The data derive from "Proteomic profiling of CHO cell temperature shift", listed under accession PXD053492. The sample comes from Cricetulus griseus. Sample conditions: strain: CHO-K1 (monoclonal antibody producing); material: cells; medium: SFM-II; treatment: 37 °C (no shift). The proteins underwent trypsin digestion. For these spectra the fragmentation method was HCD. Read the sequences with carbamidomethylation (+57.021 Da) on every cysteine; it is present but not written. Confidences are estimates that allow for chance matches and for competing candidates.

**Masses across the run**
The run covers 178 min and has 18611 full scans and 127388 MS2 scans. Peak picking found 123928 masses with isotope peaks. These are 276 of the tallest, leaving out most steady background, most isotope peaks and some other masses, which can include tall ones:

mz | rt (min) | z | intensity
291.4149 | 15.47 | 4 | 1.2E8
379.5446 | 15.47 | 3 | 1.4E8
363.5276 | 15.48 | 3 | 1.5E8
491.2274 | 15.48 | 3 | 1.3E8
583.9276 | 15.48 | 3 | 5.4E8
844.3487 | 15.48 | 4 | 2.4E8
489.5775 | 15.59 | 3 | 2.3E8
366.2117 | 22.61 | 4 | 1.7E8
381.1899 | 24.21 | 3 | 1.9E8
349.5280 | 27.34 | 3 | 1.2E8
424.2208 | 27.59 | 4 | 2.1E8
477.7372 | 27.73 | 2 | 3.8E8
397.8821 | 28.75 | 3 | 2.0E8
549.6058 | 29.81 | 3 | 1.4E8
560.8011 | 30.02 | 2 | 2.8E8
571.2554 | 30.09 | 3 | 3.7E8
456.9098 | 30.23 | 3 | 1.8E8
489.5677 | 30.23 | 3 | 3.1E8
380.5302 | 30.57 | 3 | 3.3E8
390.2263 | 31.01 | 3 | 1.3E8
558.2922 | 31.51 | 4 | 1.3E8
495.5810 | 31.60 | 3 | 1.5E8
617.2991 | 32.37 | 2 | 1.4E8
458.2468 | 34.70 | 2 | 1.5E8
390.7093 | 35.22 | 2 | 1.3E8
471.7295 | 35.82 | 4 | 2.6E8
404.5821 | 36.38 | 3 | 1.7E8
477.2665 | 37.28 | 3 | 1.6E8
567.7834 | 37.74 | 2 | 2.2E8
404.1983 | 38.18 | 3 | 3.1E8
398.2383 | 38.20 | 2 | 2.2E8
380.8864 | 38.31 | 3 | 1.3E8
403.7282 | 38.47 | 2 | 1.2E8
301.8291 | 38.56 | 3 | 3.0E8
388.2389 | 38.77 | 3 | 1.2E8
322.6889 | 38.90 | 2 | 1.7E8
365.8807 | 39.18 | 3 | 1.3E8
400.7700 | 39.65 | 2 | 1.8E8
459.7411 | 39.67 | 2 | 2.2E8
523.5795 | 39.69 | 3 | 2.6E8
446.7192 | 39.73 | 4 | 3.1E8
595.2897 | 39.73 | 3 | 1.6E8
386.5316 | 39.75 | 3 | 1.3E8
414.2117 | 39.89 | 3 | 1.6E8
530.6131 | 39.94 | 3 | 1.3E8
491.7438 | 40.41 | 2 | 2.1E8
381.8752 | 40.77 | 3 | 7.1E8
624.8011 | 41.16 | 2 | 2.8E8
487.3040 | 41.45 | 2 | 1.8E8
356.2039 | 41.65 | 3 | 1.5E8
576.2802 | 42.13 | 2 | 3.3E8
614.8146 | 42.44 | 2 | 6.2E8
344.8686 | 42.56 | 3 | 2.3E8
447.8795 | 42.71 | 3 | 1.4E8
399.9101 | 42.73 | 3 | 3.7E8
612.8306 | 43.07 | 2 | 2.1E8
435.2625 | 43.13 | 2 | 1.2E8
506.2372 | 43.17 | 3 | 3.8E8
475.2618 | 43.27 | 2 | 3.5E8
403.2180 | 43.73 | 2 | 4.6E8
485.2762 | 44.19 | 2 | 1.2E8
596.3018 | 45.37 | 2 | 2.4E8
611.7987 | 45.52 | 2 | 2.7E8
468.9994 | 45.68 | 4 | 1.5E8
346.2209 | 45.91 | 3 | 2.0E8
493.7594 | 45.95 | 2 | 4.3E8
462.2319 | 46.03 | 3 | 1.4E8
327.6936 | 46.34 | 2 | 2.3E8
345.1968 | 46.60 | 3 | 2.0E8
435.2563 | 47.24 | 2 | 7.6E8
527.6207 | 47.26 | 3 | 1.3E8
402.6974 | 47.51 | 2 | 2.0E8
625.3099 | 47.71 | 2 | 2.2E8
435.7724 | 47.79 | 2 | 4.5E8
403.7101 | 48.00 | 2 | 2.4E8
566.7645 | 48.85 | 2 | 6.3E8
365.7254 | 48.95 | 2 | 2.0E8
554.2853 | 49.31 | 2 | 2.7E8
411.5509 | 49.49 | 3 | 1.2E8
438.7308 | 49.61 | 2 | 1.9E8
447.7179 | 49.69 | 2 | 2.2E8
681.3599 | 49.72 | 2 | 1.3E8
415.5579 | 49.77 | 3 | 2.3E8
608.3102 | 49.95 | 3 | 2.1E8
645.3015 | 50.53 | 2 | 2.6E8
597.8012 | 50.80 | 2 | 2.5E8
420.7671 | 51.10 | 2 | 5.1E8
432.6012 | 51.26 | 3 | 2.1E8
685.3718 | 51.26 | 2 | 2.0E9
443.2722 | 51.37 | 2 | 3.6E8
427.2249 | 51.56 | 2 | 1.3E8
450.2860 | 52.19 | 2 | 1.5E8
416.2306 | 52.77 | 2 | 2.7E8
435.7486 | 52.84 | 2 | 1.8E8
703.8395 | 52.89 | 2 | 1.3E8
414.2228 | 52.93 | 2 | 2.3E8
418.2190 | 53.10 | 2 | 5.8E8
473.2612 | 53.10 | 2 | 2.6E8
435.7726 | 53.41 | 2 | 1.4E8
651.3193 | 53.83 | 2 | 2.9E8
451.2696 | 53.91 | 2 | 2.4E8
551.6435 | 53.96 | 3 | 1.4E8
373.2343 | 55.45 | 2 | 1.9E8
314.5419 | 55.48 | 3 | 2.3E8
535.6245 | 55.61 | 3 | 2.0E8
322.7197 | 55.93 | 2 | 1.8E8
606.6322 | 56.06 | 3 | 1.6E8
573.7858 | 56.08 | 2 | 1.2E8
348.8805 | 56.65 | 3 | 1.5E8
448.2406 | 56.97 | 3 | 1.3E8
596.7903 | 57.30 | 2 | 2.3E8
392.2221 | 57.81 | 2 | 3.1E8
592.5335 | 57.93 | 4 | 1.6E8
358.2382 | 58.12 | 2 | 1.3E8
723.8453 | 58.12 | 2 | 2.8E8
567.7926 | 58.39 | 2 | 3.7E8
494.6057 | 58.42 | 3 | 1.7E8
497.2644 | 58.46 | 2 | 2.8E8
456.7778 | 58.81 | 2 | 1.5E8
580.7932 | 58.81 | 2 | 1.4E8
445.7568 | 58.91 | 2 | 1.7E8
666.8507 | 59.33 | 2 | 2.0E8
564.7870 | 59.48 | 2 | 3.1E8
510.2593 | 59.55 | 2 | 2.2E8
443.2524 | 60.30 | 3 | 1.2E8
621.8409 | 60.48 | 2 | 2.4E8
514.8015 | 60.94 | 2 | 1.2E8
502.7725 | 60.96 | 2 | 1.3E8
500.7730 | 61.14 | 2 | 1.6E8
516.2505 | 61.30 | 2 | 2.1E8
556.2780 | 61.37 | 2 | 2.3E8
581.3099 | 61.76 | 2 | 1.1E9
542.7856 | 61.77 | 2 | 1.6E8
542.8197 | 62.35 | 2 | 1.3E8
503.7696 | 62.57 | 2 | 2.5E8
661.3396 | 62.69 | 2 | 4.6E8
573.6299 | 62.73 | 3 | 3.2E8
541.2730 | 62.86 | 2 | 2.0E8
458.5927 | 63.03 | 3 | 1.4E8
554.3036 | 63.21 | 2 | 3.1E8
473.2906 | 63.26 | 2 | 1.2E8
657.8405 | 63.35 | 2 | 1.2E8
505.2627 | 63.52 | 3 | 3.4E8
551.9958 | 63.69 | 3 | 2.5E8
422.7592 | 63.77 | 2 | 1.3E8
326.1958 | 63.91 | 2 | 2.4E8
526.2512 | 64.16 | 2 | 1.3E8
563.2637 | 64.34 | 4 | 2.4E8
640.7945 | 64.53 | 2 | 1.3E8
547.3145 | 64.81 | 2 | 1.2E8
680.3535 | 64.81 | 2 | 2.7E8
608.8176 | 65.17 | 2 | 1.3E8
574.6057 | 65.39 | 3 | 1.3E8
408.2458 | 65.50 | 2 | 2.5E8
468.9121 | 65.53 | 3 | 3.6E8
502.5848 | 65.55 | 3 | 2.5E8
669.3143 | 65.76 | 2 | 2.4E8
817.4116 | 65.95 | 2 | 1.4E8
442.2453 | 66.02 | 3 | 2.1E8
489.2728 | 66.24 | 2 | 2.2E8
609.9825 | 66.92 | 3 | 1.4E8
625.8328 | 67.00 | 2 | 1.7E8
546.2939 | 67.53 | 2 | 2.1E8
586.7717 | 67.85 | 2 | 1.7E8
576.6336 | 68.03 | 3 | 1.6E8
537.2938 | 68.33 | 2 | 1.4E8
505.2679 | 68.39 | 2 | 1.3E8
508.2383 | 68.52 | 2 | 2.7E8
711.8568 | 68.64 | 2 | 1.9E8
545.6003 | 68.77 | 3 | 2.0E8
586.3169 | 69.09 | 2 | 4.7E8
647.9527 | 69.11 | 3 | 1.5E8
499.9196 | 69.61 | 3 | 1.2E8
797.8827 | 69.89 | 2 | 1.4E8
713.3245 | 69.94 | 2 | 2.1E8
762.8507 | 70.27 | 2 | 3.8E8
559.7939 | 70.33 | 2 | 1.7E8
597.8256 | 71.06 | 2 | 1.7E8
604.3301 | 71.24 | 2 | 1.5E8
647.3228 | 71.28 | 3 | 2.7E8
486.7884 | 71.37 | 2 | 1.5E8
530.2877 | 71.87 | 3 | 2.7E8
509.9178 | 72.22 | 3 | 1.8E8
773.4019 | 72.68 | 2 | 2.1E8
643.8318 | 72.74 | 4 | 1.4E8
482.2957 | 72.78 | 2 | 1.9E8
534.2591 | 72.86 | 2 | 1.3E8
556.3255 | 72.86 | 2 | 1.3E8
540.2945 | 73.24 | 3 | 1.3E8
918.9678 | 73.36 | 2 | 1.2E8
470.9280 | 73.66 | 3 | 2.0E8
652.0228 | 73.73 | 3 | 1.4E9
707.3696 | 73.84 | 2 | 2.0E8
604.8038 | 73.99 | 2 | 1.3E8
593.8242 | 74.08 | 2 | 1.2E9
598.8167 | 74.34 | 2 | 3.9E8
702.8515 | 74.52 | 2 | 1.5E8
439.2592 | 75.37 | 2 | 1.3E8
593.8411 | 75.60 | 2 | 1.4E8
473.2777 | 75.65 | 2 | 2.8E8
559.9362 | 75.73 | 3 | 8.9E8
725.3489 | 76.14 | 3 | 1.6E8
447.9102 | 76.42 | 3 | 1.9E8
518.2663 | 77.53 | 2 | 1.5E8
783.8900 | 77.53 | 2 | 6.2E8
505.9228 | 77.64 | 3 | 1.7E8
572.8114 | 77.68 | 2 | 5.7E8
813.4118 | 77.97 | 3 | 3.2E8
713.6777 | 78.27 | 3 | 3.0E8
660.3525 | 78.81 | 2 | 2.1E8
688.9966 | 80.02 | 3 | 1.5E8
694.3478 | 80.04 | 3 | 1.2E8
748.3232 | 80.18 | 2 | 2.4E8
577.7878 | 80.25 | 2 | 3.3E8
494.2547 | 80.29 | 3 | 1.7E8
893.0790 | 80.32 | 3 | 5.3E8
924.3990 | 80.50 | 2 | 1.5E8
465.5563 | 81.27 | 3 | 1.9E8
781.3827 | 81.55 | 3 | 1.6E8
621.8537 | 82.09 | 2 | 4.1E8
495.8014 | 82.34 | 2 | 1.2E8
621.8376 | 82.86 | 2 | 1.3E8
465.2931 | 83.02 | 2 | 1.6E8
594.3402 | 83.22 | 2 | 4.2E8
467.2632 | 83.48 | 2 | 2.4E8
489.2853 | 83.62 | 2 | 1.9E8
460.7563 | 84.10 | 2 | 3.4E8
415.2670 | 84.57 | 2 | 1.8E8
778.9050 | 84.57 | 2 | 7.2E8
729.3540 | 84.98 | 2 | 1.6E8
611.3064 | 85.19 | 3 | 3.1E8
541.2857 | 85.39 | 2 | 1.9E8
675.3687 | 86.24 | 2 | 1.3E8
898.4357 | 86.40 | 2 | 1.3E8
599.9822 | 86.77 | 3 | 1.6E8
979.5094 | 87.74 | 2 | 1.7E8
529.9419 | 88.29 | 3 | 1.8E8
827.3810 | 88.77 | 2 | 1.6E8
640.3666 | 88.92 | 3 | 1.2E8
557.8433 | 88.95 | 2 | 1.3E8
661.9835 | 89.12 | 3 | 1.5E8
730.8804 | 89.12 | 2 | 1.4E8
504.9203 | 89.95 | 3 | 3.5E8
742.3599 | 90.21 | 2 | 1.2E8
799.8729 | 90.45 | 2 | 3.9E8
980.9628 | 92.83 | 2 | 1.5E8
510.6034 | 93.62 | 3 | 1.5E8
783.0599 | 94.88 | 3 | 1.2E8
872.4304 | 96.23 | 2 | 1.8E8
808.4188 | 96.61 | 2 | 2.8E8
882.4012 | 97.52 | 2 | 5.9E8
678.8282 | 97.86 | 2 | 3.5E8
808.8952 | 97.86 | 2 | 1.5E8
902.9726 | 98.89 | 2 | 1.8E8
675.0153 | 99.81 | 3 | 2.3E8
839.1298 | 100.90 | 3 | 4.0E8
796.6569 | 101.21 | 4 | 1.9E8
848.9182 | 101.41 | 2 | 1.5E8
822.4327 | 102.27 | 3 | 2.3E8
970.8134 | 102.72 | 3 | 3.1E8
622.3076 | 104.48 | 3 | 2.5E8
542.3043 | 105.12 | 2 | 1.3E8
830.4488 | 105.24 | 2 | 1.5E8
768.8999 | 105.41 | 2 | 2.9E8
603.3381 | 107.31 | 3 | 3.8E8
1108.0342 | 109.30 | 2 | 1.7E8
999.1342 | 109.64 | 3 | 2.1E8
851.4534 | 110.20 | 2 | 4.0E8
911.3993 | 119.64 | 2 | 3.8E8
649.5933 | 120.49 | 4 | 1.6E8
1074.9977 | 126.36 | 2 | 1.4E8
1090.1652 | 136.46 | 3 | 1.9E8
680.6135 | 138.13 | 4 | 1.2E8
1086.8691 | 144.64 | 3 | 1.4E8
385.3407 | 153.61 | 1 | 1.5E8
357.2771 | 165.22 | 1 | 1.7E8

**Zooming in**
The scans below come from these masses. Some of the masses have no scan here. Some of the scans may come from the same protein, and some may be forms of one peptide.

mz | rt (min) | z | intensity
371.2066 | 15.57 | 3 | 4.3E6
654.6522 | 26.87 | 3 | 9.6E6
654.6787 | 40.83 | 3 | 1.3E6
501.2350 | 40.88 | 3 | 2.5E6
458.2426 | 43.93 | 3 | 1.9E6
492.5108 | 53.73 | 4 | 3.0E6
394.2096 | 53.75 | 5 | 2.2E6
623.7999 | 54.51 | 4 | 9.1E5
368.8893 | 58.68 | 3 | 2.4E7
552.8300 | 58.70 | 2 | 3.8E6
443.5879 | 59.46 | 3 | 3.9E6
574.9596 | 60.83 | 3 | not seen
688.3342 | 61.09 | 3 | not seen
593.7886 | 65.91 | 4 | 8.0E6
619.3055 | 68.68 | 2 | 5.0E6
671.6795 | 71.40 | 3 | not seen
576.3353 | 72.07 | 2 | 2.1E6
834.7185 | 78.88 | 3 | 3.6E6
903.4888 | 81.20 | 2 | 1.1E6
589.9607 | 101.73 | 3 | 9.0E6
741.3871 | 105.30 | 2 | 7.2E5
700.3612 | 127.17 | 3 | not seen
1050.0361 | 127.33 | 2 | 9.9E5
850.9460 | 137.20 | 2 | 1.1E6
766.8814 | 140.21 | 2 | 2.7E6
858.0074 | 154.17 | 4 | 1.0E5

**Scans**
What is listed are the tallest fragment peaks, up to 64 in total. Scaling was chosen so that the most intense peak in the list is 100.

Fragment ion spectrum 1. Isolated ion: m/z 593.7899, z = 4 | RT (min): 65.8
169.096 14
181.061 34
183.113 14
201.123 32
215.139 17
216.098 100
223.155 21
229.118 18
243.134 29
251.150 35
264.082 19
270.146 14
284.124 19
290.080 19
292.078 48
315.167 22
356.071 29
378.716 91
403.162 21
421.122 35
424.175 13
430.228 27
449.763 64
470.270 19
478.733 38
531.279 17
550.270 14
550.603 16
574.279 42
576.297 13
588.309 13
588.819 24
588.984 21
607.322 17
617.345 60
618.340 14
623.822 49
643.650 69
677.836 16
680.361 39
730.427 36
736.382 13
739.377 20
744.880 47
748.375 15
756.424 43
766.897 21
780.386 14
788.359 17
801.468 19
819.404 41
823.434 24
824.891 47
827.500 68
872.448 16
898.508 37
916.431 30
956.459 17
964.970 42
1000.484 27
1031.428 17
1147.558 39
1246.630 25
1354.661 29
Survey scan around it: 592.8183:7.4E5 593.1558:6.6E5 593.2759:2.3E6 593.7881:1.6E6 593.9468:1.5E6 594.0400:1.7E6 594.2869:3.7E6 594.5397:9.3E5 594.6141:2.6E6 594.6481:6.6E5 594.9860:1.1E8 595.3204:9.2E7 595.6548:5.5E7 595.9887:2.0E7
Ion assignments: {"b2": 216.098, "y17+++": 643.650, "y8++": 449.763, "y5": 617.345, "y17++": 964.970, "y8": 898.508, "y6": 730.427, "y16++": 916.431, "y12": 1354.661, "b9-H2O": 1000.484, "b3": 315.167, "int PAD": 284.124, "y7": 801.468, "y4": 470.270, "y17-NH3++": 956.459, "y12++": 677.836}
Best match: SQVEPADYKPDEDPALFHSVK
Est. probability: 0.99
Source protein: Phosphatidylinositol transfer protein beta isoform (Pitpnb, A0A8C2LMD0)

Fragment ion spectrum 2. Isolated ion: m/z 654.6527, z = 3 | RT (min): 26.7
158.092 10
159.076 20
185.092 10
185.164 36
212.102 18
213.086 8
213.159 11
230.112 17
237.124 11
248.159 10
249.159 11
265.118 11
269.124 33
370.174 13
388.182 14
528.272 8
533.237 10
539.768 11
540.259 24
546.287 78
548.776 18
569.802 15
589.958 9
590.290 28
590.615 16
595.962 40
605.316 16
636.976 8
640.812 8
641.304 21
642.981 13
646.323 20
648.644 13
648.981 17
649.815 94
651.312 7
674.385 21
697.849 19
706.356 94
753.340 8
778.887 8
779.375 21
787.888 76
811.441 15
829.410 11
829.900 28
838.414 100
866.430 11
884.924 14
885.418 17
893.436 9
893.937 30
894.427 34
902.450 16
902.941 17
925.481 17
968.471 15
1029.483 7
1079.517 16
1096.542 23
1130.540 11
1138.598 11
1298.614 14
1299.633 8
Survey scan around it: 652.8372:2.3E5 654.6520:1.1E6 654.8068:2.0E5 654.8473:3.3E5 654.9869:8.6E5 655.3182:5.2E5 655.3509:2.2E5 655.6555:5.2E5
Ion assignments: -
Best match: none found

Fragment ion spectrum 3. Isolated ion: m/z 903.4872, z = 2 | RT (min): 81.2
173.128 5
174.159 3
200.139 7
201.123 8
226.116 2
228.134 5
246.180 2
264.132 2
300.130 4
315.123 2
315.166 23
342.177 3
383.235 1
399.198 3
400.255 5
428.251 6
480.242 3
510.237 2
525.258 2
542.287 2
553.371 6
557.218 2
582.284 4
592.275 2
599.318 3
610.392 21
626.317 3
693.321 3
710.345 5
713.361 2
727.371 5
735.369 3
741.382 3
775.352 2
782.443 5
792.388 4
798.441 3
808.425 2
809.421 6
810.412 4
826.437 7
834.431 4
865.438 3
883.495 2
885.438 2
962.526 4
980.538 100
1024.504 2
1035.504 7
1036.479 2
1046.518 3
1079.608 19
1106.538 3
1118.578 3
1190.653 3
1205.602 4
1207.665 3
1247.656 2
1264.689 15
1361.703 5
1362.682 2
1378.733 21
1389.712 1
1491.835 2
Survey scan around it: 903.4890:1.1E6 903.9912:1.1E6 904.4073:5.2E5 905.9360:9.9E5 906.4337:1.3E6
Ion assignments: {"y10": 980.538, "b3": 315.166, "y14": 1378.733, "y6": 610.392, "y11": 1079.608, "y13": 1264.689, "b2": 201.123, "b8": 826.437, "int LN-CO": 200.139, "b8-NH3": 809.421, "y5": 553.371, "b4": 428.251, "a4": 400.255, "int LN": 228.134, "a2": 173.128, "b7-NH3": 710.345, "b7": 727.371, "y14-NH3": 1361.703, "y8": 782.443, "y10-H2O": 962.526, "int NGQ": 300.130, "b6-NH3": 582.284, "y12": 1207.665, "y12-NH3": 1190.653, "b6": 599.318, "int NING": 399.198, "int NIN": 342.177, "a8": 798.441, "y15": 1491.835, "b8-H2O": 808.425, "b5": 542.287, "y2": 246.180, "y9": 883.495, "y13-NH3": 1247.656, "b5-NH3": 525.258}
Best match: SLNINGQVPTGDGPPLVK
Est. probability: 0.99
Source protein: Protein 4.1 (A0A8C2MTZ7)

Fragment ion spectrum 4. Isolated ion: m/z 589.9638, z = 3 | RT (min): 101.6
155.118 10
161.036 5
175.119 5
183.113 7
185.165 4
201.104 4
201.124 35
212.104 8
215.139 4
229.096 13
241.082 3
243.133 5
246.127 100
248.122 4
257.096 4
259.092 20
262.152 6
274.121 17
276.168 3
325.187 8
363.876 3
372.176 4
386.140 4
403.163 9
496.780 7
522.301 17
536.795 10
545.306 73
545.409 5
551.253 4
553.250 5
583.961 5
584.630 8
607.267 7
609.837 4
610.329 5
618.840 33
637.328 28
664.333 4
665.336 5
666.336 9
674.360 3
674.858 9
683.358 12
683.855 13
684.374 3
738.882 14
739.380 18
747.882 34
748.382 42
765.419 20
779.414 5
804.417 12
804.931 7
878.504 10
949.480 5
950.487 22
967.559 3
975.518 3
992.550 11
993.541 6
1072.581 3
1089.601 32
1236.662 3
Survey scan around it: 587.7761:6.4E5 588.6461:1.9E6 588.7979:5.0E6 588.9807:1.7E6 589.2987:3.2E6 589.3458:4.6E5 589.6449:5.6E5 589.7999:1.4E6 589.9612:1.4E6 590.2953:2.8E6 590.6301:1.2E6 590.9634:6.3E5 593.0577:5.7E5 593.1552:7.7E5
Ion assignments: {"a2": 246.127, "y9++": 545.306, "y12++ 13C": 748.382, "int IS": 201.124, "y12++": 747.882, "y10++": 618.840, "y9": 1089.601, "y5": 637.328, "int EE": 259.092, "y6": 765.419, "y12-NH3++": 739.380, "y4": 522.301, "b2": 274.121, "y12-H2O++": 738.882, "y11++ 13C": 683.855, "y11++": 683.358, "y13++": 804.417, "y8": 992.550, "y7": 878.504, "y9-NH3++": 536.795, "b3": 403.163, "int PNL": 325.187, "int PN": 212.104, "int IS-H2O": 183.113, "y8++": 496.780, "y2": 262.152, "int LE": 243.133, "p-H2O+++": 583.961, "y1": 175.119, "y10-NH3++": 610.329, "int LEE": 372.176, "y10-H2O++": 609.837, "int LE-CO": 215.139, "y11-H2O++": 674.360, "int EE-H2O": 241.082, "y9-NH3": 1072.581, "y8-NH3": 975.518, "y10": 1236.662}
Best match: CLEEFPNLKDFISR
Est. probability: 0.99
Source protein: glutathione transferase (H671_1g2858, A0A061IPJ5)

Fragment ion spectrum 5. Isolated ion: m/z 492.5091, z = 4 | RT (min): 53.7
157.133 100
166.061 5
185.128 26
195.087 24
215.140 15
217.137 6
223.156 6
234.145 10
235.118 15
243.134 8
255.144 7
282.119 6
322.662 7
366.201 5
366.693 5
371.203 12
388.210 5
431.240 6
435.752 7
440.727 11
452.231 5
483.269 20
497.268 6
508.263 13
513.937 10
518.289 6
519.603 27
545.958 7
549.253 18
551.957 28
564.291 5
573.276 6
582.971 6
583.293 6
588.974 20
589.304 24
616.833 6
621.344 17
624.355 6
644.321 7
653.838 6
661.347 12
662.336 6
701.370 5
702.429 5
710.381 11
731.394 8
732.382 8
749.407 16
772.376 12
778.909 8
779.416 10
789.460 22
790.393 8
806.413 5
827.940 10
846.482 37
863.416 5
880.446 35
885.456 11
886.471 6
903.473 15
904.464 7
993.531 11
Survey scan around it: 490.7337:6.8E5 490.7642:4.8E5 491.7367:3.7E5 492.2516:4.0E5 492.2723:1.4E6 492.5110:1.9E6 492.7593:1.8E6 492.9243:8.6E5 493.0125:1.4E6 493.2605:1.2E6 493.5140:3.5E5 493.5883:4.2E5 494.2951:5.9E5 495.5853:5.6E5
Ion assignments: {"a2": 157.133, "y7": 880.446, "y14+++": 551.957, "b2": 185.128, "y5": 621.344, "y6": 749.407, "int LE-CO": 215.140, "int PH": 235.118, "y4": 508.263, "y3": 371.203, "y8": 993.531, "y12++": 710.381, "y7++": 440.727, "y2": 234.145, "y13++ 13C": 779.416, "y6-NH3": 732.382, "int LE": 243.134, "y13++": 778.909, "y6-H2O": 731.394, "y11++": 653.838, "y8++": 497.268, "y7-NH3": 863.416, "y6-H2O++": 366.201, "y12-H2O++": 701.370, "b7++": 388.210, "y6-NH3++": 366.693}
Best match: ALEPHINAQIMQLHHSK
Est. probability: 0.99
Source protein: Superoxide dismutase (Sod2, A0A9J7JGJ2)

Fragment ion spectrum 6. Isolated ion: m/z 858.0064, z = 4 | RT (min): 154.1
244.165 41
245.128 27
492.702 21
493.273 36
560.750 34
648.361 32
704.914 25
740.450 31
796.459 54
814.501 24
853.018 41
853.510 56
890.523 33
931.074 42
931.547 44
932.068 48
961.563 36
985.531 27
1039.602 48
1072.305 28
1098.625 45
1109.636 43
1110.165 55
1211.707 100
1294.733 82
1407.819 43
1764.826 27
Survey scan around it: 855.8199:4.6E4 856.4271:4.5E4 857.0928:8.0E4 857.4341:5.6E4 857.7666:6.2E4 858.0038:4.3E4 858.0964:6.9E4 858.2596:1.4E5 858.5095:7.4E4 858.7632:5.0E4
Ion assignments: {"b10": 1211.707, "y11": 1294.733, "p-H2O++++": 853.510, "y14++": 796.459, "b9": 1098.625, "y12": 1407.819, "y17++": 931.074, "y2": 244.165, "y15++": 853.018, "y8": 961.563, "b8++": 493.273, "y7": 890.523, "y28+++": 1072.305, "int PF": 245.128, "b8": 985.531}
Best match: LTVSEWLRLLPFLGVLALLGYLAVRPFFPK
Est. probability: 0.90
Source protein: CDGSH iron-sulfur domain-containing protein 2 (Cisd2, A0A3L7IDG1)

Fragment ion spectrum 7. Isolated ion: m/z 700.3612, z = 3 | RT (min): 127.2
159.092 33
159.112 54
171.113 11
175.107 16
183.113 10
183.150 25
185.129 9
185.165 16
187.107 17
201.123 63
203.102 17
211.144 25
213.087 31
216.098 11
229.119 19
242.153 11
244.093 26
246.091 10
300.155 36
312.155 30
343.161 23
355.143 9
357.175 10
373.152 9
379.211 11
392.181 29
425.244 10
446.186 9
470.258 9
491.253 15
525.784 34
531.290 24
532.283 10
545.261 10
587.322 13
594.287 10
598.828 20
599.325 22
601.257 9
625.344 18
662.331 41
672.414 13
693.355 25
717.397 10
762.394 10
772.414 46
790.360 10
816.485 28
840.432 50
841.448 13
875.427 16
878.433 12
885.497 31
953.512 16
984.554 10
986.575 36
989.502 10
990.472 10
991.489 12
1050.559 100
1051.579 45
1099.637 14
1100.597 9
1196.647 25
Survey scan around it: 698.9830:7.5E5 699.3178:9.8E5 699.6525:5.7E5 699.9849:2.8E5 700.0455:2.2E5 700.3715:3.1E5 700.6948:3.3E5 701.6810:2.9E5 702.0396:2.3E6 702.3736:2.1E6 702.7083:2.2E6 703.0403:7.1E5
Ion assignments: {"y9": 1050.559, "a2": 201.123, "y7": 840.432, "y9++": 525.784, "b3": 392.181, "b6": 693.355, "b2": 229.119, "y8": 953.512, "b4": 491.253, "y5": 594.287, "b7-H2O": 790.360, "int DQI": 357.175, "int TTDQ": 446.186}
Best match: DIYVTTDQIPIFVTMSQK
Est. probability: 0.90
Source protein: Transmembrane glycoprotein NMB (Gpnmb, A0A9J7GFP8)

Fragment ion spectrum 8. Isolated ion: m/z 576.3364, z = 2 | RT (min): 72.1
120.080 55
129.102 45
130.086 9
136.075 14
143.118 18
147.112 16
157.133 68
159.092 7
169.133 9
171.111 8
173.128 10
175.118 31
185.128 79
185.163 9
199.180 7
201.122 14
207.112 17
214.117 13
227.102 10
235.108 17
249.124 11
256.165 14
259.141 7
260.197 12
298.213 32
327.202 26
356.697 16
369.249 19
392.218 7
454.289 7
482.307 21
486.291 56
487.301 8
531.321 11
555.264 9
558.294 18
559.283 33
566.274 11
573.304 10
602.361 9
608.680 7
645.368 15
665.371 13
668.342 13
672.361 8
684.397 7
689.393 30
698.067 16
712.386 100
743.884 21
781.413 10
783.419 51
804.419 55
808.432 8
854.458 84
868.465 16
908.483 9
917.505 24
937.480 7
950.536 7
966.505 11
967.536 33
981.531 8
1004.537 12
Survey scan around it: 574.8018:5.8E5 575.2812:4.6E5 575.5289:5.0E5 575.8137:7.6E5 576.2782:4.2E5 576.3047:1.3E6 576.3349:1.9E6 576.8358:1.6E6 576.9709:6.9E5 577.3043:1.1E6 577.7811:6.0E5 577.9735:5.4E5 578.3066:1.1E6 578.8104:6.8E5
Ion assignments: {"y6": 712.386, "y8": 854.458, "b2": 185.128, "a2": 157.133, "y4": 486.291, "y7": 783.419, "y1-H2O": 129.102, "y9": 967.536, "b3": 298.213, "b4": 369.249, "y6++": 356.697, "y1": 147.112, "int IAA": 256.165, "y2": 260.197, "int PE": 227.102, "y1-NH3": 130.086, "y7++": 392.218}
Best match: ALIAAPEPELK
Est. probability: 0.99
Source protein: Protein 4.1 (A0A8C2MTZ7)

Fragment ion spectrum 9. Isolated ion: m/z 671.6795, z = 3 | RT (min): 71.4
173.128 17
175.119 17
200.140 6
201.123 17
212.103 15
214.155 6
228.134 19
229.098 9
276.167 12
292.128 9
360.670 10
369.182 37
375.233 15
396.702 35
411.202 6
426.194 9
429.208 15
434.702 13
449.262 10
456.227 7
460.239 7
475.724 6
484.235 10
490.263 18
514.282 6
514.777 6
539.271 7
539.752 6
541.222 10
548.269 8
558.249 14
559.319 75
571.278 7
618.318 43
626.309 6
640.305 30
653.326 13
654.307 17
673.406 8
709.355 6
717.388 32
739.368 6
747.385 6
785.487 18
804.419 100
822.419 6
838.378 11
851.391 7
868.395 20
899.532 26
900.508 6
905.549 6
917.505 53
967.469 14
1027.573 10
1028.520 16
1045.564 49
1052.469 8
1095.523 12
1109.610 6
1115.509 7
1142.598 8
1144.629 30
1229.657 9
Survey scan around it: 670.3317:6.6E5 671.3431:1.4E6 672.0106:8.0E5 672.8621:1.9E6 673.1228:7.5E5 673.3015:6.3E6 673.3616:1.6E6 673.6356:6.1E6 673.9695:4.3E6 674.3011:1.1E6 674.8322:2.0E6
Ion assignments: {"y7": 804.419, "y8": 917.505, "y9": 1045.564, "y5": 618.318, "b7++": 369.182, "y6": 717.388, "b6": 640.305, "y10": 1144.629, "b8": 868.395, "int VQ": 228.134, "y4": 490.263, "y1": 175.119, "int LS": 201.123, "int LS-CO": 173.128, "b4": 429.208, "y3": 375.233, "int PN": 212.103, "b9": 967.469, "b8++": 434.702, "y2": 276.167, "b10": 1095.523, "b9++": 484.235, "b7-NH3++": 360.670, "b8-NH3++": 426.194, "b10++": 548.269, "int PMVQ": 456.227, "b10-NH3++": 539.752, "b9-NH3++": 475.724, "b4-H2O": 411.202, "int VQ-CO": 200.140, "y9-H2O++": 514.282}
Best match: GNKEPNPMVQLSVQDVTR via the M+1 peak
Est. probability: 0.90
Source protein: Extended synaptotagmin-1 (Esyt1, A0A8C2MCB3)

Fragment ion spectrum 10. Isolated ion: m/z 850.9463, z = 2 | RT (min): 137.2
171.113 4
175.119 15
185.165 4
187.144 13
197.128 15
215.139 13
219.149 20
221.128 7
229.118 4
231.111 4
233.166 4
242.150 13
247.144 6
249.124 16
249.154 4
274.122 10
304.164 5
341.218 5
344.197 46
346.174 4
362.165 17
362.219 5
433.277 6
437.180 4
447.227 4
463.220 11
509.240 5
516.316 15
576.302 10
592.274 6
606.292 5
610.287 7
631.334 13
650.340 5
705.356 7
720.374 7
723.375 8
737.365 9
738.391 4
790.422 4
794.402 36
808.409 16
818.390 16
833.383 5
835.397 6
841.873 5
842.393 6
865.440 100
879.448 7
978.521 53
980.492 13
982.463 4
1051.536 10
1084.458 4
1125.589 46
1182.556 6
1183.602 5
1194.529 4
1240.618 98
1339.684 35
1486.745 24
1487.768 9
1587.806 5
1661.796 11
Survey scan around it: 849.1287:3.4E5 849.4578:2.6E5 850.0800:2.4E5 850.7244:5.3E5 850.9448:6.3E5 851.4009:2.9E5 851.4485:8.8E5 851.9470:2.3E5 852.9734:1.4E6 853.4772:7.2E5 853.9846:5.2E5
Ion assignments: {"y7": 865.440, "y10": 1240.618, "y8": 978.521, "y9": 1125.589, "b3-H2O": 344.197, "y6": 794.402, "y11": 1339.684, "y12": 1486.745, "int FV-CO": 219.149, "int TF": 249.124, "b2-H2O": 197.128, "y4": 516.316, "y1": 175.119, "a2": 187.144, "b2": 215.139, "y5": 631.334, "int TFVD": 463.220, "b5": 576.302, "b6": 723.375, "int TF-CO": 221.128, "b6-H2O": 705.356, "int FV": 247.144, "y2": 304.164, "y13": 1587.806, "int FVDF": 509.240, "int TF-H2O": 231.111}
Best match: ITFVDFIAYDVLER
Est. probability: 0.99
Source protein: glutathione transferase (H671_1g2858, A0A061IPJ5)

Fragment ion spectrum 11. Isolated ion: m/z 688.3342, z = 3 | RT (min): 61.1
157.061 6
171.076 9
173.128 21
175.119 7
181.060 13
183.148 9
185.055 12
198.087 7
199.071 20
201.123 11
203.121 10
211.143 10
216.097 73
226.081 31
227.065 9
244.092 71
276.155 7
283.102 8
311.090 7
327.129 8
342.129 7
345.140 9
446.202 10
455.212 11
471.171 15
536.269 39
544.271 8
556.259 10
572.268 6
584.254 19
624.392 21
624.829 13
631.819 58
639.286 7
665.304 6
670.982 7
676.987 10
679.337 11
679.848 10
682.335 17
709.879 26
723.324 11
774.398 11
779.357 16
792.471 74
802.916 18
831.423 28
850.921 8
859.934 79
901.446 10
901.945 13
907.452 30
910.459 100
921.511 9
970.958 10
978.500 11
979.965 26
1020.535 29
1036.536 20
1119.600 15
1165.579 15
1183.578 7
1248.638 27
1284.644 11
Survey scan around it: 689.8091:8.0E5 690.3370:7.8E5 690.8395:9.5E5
Ion assignments: {"y17++": 910.459, "y16++": 859.934, "a2": 216.097, "b2": 244.092, "y4": 536.269, "b2-H2O": 226.081, "y7": 907.452, "y8": 1020.535, "y15++": 831.423, "y10": 1248.638, "y12++": 709.879, "y14++": 802.916, "p-H2O+++": 682.335, "y6": 779.357, "y9": 1119.600, "y17-NH3++": 901.945, "y10++": 624.829, "y13++": 774.398, "b13": 1284.644, "y17-H2O++": 901.446, "b3": 345.140, "b2-NH3": 227.065, "b3-H2O": 327.129, "y16-H2O++": 850.921, "y2": 276.155, "y5": 665.304}
Best match: NETGGGEGIEVLKNEPYEK
Est. probability: 0.99
Source protein: Phosphatidylinositol transfer protein beta isoform (Pitpnb, A0A8C2LMD0)

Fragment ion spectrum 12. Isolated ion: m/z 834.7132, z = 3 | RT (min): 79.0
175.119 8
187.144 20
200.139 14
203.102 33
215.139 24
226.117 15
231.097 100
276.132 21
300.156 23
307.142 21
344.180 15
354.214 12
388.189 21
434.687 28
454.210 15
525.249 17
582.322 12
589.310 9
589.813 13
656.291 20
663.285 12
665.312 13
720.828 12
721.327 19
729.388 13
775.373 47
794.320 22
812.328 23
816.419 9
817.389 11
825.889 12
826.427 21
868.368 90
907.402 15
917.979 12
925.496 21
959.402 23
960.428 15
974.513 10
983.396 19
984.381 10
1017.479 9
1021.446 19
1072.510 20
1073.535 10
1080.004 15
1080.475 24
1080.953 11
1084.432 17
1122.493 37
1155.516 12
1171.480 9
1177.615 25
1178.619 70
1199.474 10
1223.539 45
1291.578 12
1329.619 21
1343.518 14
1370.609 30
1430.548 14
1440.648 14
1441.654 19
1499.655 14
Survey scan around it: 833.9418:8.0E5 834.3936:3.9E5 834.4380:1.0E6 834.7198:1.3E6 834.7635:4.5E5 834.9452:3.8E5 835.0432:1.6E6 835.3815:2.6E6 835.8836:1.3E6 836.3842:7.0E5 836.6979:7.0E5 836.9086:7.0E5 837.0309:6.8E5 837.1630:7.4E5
Ion assignments: {"b2": 231.097, "y7": 868.368, "a2": 203.102, "y7++": 434.687, "y2": 307.142, "b7": 826.427, "b8": 925.496, "y5": 656.291, "y8": 983.396, "y9": 1084.432, "y4": 525.249, "b3": 344.180, "y3": 454.210, "y13": 1430.548, "y12": 1343.518, "int PQKEVF": 729.388, "int PQK": 354.214, "int PQKEV": 582.322, "y10": 1199.474}
Best match: TELPQKEVFSGSDTDPDMAFCK
Est. probability: 0.90
Source protein: procollagen-lysine 5-dioxygenase (A0A8C2MCH2)
Another precursor seems to contribute: VAEFTTNLMEEEEK [z=2] - b3 300.156, y5 663.285, y6 794.320, y7 907.402, y8 1021.446, y9 1122.493, y10 1223.539, y11 1370.609, y12 1499.655

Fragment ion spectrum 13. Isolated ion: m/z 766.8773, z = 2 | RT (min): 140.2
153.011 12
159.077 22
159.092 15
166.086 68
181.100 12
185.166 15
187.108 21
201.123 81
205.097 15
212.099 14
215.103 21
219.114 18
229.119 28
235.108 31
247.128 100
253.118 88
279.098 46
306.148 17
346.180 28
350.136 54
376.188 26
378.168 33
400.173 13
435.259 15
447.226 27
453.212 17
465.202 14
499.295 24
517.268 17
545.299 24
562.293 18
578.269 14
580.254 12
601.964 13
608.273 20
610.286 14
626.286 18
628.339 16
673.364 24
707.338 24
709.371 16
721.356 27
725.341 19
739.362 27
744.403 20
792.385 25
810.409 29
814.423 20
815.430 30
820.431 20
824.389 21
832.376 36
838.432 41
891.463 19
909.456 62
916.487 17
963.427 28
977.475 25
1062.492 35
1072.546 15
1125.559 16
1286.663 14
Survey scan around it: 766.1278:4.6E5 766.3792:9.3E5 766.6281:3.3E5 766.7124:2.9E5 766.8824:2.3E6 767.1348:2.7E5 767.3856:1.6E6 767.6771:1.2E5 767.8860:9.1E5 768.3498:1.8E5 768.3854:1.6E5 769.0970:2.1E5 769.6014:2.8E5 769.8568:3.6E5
Ion assignments: {"y2": 247.128, "b2": 201.123, "b8": 909.456, "int AYD": 350.136, "b7": 838.432, "int YVD": 378.168, "y2-H2O": 229.119, "b3-H2O": 346.180, "int DFL": 376.188, "b6-H2O": 707.338, "b7-H2O": 820.431, "b8-H2O": 891.463, "b6": 725.341, "b9": 1072.546}
Best match: VTYVDFLAYDVLD
Est. probability: 0.99
Source protein: glutathione transferase (H671_1g2858, A0A061IPJ5)

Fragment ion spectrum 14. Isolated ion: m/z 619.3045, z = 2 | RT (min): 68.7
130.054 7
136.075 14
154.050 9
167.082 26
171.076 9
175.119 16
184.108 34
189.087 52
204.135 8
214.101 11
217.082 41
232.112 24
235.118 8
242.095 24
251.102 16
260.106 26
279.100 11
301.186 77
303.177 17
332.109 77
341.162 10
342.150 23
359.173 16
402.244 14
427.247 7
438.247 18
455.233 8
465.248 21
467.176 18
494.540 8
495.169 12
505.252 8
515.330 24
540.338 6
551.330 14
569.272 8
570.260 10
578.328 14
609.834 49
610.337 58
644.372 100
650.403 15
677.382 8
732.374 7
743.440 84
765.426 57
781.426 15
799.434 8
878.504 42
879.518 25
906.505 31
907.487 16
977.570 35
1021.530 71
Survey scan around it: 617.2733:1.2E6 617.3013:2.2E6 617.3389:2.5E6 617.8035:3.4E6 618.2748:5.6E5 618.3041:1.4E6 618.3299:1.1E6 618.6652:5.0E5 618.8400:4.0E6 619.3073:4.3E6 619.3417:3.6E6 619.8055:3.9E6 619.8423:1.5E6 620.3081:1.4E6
Ion assignments: {"y5": 644.372, "y6": 743.440, "b3": 332.109, "y8": 1021.530, "a2": 189.087, "b2": 217.082, "y7": 906.505, "y4": 515.330, "a4": 467.176, "y2": 303.177, "y1": 175.119, "int DY-CO": 251.102, "immonium Y": 136.075, "y3": 402.244, "b4": 495.169, "int DY": 279.100}
Best match: SEDYVELVQR
Est. probability: 0.99
Source protein: procollagen-lysine 5-dioxygenase (A0A8C2MCH2)

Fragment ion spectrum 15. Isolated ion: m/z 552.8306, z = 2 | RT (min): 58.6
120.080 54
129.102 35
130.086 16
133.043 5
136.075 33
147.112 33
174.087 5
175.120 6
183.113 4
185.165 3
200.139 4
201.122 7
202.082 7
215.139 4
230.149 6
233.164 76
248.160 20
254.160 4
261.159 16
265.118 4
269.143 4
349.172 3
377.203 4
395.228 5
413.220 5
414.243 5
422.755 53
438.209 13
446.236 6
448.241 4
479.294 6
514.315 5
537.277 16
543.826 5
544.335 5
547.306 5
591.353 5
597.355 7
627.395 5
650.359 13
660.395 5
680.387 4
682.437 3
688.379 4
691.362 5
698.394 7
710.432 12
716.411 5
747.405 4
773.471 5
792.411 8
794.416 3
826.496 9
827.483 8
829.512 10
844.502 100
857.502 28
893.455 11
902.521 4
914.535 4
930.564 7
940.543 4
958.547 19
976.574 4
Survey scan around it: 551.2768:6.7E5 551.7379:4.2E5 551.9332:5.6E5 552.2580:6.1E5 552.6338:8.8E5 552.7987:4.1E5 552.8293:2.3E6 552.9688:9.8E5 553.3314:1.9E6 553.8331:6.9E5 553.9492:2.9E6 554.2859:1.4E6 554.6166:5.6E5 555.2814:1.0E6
Ion assignments: {"y7": 844.502, "a2": 233.164, "immonium F": 120.080, "y7++": 422.755, "y1-H2O": 129.102, "y1": 147.112, "b7": 857.502, "y2": 248.160, "b8": 958.547, "b2": 261.159, "y1-NH3": 130.086, "b6": 710.432, "a7": 829.512, "y7-H2O": 826.496, "y7-NH3": 827.483, "int PRPVFT": 698.394, "y8++": 479.294, "y2-H2O": 230.149, "p-H2O++": 543.826, "y3": 395.228, "y7-NH3++": 414.243, "b4": 514.315, "y5": 591.353, "int PR": 254.160, "b8-H2O": 940.543, "a6": 682.437}
Best match: FLPRPVFTK
Est. probability: 0.99
Source protein: glutathione transferase (H671_1g2858, A0A061IPJ5)
Another precursor seems to contribute: HSNVVILTTSNITEK [z=3] - y3 377.203, b4 438.209, b5 537.277, b6 650.359, y6 691.362, y7 792.411, y8 893.455

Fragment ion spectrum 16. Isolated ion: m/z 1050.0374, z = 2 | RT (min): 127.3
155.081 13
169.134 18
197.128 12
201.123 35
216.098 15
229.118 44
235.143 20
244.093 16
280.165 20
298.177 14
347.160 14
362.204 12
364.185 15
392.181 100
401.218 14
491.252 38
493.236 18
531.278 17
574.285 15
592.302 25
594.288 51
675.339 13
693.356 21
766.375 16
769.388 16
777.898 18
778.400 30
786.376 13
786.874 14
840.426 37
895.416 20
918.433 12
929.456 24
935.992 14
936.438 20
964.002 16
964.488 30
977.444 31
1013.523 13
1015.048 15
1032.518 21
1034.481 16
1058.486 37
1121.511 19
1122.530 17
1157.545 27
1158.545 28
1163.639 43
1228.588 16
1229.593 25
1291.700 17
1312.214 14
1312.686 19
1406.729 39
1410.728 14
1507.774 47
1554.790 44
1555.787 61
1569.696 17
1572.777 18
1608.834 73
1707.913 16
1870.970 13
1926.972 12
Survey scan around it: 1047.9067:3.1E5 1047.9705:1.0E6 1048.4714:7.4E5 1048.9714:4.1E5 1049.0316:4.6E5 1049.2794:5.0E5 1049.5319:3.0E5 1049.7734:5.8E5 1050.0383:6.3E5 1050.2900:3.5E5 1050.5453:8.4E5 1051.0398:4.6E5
Same neutral mass as scan 7, in a different charge state and at about the same time. Shared peaks include that scan's b2, b3, b4, b6, y5 and y7.
Ion assignments: {"b3": 392.181, "y14": 1608.834, "y5": 594.288, "y13": 1507.774, "b2": 229.118, "y10": 1163.639, "b12": 1406.729, "b4": 491.252, "y7": 840.426, "a2": 201.123, "b5": 592.302, "b6": 693.356, "b8": 936.438, "y4": 493.236, "y11": 1291.700, "y15": 1707.913, "int DQ": 244.093, "b5-H2O": 574.285, "a3": 364.185, "int SQ": 216.098, "y16++": 935.992, "y16": 1870.970, "b6-H2O": 675.339, "y3": 362.204, "b8-H2O": 918.433}
Best match: DIYVTTDQIPIFVTMSQK
Est. probability: 0.99
Source protein: Transmembrane glycoprotein NMB (Gpnmb, A0A9J7GFP8)
Another precursor seems to contribute: EALDHTVEYVAQNTPVTWLVGPFAPGITEKPLEEEKQG [z=4] - b7 766.375, b8 895.416, y8 929.456, b9 1058.486, b10 1157.545, b11 1228.588, y18 1926.972

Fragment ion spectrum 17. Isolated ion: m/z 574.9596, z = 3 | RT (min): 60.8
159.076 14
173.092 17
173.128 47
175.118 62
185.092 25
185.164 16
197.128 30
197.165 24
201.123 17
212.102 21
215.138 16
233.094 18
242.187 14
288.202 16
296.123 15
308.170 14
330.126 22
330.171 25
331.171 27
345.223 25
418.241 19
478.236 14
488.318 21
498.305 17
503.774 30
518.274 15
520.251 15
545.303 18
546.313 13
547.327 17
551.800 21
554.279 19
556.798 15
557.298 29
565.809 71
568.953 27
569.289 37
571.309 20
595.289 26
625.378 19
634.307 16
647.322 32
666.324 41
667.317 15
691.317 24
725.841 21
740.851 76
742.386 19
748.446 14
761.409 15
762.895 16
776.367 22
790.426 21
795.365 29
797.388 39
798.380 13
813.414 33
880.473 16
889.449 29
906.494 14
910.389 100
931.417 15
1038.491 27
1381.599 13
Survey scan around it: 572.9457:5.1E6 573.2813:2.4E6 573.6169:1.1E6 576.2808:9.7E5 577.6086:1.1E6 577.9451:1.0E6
Ion assignments: -
Best match: unidentified

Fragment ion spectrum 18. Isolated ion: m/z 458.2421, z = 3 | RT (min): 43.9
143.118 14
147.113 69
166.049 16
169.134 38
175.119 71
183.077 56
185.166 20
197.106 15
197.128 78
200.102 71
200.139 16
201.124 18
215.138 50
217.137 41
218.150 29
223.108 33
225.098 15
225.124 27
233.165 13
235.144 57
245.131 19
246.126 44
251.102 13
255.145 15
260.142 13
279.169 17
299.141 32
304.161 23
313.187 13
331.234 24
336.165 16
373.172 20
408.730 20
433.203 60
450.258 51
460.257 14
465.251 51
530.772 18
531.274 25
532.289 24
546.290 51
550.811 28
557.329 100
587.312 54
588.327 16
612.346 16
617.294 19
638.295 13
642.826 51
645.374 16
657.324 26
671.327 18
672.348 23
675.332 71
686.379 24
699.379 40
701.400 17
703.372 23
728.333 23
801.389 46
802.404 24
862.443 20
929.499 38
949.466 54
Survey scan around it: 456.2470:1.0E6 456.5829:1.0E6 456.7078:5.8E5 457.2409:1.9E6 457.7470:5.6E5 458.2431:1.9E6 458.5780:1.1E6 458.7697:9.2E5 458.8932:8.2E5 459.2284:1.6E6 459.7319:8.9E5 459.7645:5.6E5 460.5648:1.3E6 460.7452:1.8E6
Ion assignments: {"y5": 557.329, "b2": 200.102, "y1": 147.113, "b2-NH3": 183.077, "y10++": 587.312, "y8++": 465.251, "y11-NH3++": 642.826, "y8": 929.499, "y2": 218.150, "y3": 331.234, "y6": 672.348, "int KED": 373.172, "y9++": 530.772, "y2-NH3": 201.124, "y5++": 279.169, "y2-H2O": 200.139, "b3": 313.187}
Best match: AQLMKEDPELAK
Est. probability: 0.99
Source protein: E3 ubiquitin-protein ligase (Trip12, A0A9J7F7Q9)

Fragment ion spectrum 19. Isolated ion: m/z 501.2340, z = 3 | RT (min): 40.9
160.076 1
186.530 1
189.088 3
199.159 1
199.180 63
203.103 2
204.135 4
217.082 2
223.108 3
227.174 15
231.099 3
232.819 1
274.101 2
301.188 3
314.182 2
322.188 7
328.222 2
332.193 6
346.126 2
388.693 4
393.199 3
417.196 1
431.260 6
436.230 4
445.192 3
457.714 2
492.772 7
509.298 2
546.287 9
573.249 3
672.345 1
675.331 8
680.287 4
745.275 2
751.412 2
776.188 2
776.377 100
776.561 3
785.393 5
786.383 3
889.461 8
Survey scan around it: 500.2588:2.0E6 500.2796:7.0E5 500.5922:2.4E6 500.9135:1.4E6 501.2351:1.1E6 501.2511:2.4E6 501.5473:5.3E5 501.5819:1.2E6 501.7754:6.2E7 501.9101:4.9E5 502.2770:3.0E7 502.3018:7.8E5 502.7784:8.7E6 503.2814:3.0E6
Ion assignments: -
Best match: unknown
Seems to contain ions of: LITEDVQGK [z=2] - y2 204.135, b2 227.174, b3 328.222, y3 332.193, y4 431.260, y5 546.287, y6 675.331, y7 776.377, y8 889.461

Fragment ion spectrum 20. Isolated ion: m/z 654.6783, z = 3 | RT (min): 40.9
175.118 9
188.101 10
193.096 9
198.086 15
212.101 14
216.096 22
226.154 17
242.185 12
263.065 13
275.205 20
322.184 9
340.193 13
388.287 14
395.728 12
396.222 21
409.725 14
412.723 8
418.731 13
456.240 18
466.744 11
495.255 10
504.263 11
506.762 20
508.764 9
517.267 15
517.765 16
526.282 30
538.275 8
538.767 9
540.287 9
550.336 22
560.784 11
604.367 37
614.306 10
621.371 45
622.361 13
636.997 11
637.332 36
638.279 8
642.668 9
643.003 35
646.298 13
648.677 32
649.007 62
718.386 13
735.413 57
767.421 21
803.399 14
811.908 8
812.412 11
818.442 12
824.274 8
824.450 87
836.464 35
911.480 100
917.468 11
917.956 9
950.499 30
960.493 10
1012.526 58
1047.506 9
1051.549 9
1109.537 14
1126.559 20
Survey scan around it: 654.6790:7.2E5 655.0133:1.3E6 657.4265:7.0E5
Ion assignments: {"y8": 911.480, "y7": 824.450, "p-NH3+++": 649.007, "y9": 1012.526, "b7": 735.413, "b6": 621.371, "y5": 604.367, "b8": 836.464, "p-H2O+++": 648.677, "b9": 950.499, "b10++": 526.282, "int NT": 216.096, "b5": 550.336, "y6": 767.421, "int NPLA": 396.222, "y9++": 506.762, "y10": 1126.559, "y2": 275.205, "y8++": 456.240, "b2": 226.154, "b10-NH3++": 517.765, "int NT-H2O": 198.086, "b10-H2O++": 517.267, "b8-H2O++": 409.725, "int PN": 212.101, "y10-NH3": 1109.537, "y15-NH3++": 803.399, "y3": 388.287, "b7-NH3": 718.386, "b3": 340.193, "b8++": 418.731, "b8-H2O": 818.442, "int LK": 242.185, "y15++ 13C": 812.412, "b9-H2O++": 466.744, "b11-H2O++": 560.784, "y17++": 917.468, "int NT-CO": 188.101, "y11++": 614.306, "b10": 1051.549, "b3-H2O": 322.184, "y15++": 811.908, "y7++": 412.723}
Best match: KPNPLANTNTSGYSELKK
Est. probability: 0.99
Source protein: E3 ubiquitin-protein ligase (Trip12, A0A9J7F7Q9)

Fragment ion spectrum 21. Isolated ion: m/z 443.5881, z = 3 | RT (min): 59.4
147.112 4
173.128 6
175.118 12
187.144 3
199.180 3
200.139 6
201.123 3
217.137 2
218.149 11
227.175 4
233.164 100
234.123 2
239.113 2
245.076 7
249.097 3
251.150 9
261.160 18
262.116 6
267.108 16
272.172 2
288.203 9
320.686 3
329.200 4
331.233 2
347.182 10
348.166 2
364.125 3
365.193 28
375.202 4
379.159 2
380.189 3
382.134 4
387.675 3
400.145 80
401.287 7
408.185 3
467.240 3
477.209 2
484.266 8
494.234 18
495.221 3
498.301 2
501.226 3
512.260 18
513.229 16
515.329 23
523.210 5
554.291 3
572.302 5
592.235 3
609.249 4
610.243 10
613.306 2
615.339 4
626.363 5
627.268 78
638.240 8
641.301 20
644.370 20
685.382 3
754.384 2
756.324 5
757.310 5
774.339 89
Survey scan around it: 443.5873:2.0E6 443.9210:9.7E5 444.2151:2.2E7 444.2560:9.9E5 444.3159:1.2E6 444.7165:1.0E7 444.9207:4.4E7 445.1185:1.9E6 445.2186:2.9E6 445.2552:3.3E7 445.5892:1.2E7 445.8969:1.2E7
Ion assignments: {"y4": 515.329, "y5": 644.370, "y1": 175.118, "y2": 288.203, "y3": 401.287, "b5": 572.302, "y5-H2O": 626.363, "y10++": 615.339, "b6": 685.382, "b5-H2O": 554.291, "y4-NH3": 498.301}
Best match: VKEQSLENLIR
Est. probability: 0.90
Source protein: diphthine methyl ester synthase (LOC100755934, A0A9J7J6E4)

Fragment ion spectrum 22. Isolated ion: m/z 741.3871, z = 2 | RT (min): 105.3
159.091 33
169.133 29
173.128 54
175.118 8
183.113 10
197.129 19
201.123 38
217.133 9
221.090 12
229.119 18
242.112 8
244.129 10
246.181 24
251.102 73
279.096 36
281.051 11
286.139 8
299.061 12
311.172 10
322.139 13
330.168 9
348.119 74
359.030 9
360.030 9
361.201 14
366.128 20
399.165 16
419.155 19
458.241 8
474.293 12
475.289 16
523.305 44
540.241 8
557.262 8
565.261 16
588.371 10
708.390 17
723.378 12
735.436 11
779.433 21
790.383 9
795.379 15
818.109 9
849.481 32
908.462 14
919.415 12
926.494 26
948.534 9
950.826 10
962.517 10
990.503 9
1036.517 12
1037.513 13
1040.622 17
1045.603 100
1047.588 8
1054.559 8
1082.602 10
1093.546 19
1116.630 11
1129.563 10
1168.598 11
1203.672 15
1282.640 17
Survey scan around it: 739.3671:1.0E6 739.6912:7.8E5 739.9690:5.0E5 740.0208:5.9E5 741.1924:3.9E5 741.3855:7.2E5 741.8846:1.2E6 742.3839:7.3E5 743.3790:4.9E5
Ion assignments: {"y10": 1045.603, "b3-H2O": 348.119, "a2": 251.102, "y10++": 523.305, "b2": 279.096, "y8": 849.481, "b3": 366.128, "b4-H2O": 419.155, "y5": 475.289, "y12": 1203.672, "int YSA": 322.139, "y11": 1116.630, "y7": 735.436, "y6": 588.371, "int PVN": 311.172, "int PVNF": 458.241}
Best match: DYSAPVNFISAGLK
Est. probability: 0.99
Source protein: Tuftelin-interacting protein 11 (Tfip11, G3HTC0)

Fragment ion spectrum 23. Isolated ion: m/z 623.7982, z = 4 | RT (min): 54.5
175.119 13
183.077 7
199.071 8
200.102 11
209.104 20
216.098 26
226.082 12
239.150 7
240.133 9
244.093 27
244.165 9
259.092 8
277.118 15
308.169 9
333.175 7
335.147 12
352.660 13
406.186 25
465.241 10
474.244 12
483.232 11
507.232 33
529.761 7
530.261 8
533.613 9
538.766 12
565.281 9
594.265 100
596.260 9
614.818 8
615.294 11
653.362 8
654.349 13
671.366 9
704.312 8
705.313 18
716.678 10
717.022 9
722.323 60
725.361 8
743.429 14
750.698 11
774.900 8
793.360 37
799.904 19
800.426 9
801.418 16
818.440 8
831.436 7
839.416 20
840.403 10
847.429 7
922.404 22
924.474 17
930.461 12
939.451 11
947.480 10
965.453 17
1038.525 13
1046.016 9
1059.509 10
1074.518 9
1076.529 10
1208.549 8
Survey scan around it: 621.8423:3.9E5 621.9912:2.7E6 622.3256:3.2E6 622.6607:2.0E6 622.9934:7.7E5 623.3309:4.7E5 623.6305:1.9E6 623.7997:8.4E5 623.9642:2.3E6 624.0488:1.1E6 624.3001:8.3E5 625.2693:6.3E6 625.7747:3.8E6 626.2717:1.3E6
Relative to scan 11, the neutral mass is about 429.18 Da heavier. Recurring here: that scan's b2. Shifted by that mass, divided by the ion's charge: that scan's y4 to 965.453 (y8 here), y6 to 1208.549 (y10 here), y10++ to 839.416 (y14++ here), y12++ to 924.474 (y16++ here), y15++ to 1046.016 (y19++ here).
Ion assignments: {"b2": 244.093, "a2": 216.098, "y14++": 839.416, "y16++": 924.474, "y8": 965.453, "b2-H2O": 226.082, "y8++": 483.232, "y20+++": 716.678, "y19++": 1046.016, "y10-NH3++": 596.260, "y20++": 1074.518, "y13++": 774.900, "y12++": 725.361, "y10": 1208.549, "y3": 333.175}
Best match: NETGGGEGIEVLKNEPYEKDGEK
Est. probability: 0.90
Source protein: Phosphatidylinositol transfer protein beta isoform (Pitpnb, A0A8C2LMD0)
Another precursor seems to contribute: QKLTAEFEEAQSTACR [z=3] - y1 175.119, y2 335.147, y3 406.186, y4 507.232, y5 594.265, b6 671.366, y6 722.323, y7 793.360, b7 818.440, y8 922.404, b8 947.480, b9 1076.529

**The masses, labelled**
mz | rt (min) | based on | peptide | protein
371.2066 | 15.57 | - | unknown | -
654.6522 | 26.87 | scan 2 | unknown | -
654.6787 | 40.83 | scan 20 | KPNPLANTNTSGYSELKK | Trip12
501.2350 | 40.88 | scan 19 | unknown | -
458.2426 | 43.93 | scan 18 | AQLMKEDPELAK | Trip12
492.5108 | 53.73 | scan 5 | ALEPHINAQIMQLHHSK | Sod2
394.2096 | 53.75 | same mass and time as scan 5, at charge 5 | ALEPHINAQIMQLHHSK | Sod2
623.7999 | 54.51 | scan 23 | NETGGGEGIEVLKNEPYEKDGEK | Pitpnb
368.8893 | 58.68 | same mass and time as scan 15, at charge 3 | FLPRPVFTK | glutathione transferase (A0A061IPJ5)
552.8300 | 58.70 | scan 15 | FLPRPVFTK | glutathione transferase (A0A061IPJ5)
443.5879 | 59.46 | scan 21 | VKEQSLENLIR | diphthine methyl ester synthase (A0A9J7J6E4)
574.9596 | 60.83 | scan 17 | unknown | -
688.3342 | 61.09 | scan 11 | NETGGGEGIEVLKNEPYEK | Pitpnb
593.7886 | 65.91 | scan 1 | SQVEPADYKPDEDPALFHSVK | Pitpnb
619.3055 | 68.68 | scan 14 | SEDYVELVQR | procollagen-lysine 5-dioxygenase (A0A8C2MCH2)
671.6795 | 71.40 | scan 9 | GNKEPNPMVQLSVQDVTR via the M+1 peak | Esyt1
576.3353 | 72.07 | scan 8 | ALIAAPEPELK | Protein 4.1 (A0A8C2MTZ7)
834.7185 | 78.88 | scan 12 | TELPQKEVFSGSDTDPDMAFCK | procollagen-lysine 5-dioxygenase (A0A8C2MCH2)
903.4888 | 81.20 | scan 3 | SLNINGQVPTGDGPPLVK | Protein 4.1 (A0A8C2MTZ7)
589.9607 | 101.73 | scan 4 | CLEEFPNLKDFISR | glutathione transferase (A0A061IPJ5)
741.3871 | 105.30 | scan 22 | DYSAPVNFISAGLK | Tfip11
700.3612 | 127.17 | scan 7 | DIYVTTDQIPIFVTMSQK | Gpnmb
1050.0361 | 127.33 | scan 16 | DIYVTTDQIPIFVTMSQK | Gpnmb
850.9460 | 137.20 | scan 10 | ITFVDFIAYDVLER | glutathione transferase (A0A061IPJ5)
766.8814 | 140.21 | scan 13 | VTYVDFLAYDVLD | glutathione transferase (A0A061IPJ5)
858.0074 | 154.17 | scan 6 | LTVSEWLRLLPFLGVLALLGYLAVRPFFPK | Cisd2

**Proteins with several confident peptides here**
- Scans 1, 11 and 23: 3 peptides of Phosphatidylinositol transfer protein beta isoform (Pitpnb, A0A8C2LMD0). These scans cover residues 32-54 and 147-167 of its 272 residues.
- Scans 3 and 8: 2 peptides of Protein 4.1 (A0A8C2MTZ7). These scans cover residues 131-141 and 709-726 of its 857 residues.
- Scans 4, 10, 13 and 15: 4 peptides of glutathione transferase (H671_1g2858, A0A061IPJ5). These scans cover residues 412-425, 433-446, 462-470 and 644-656 of its 707 residues.
- Scans 12 and 14: 2 peptides of procollagen-lysine 5-dioxygenase (A0A8C2MCH2). These scans cover residues 416-425 and 449-470 of its 713 residues.
- Scans 18 and 20: 2 peptides of E3 ubiquitin-protein ligase (Trip12, A0A9J7F7Q9). These scans cover residues 877-894 and 899-910 of its 2070 residues.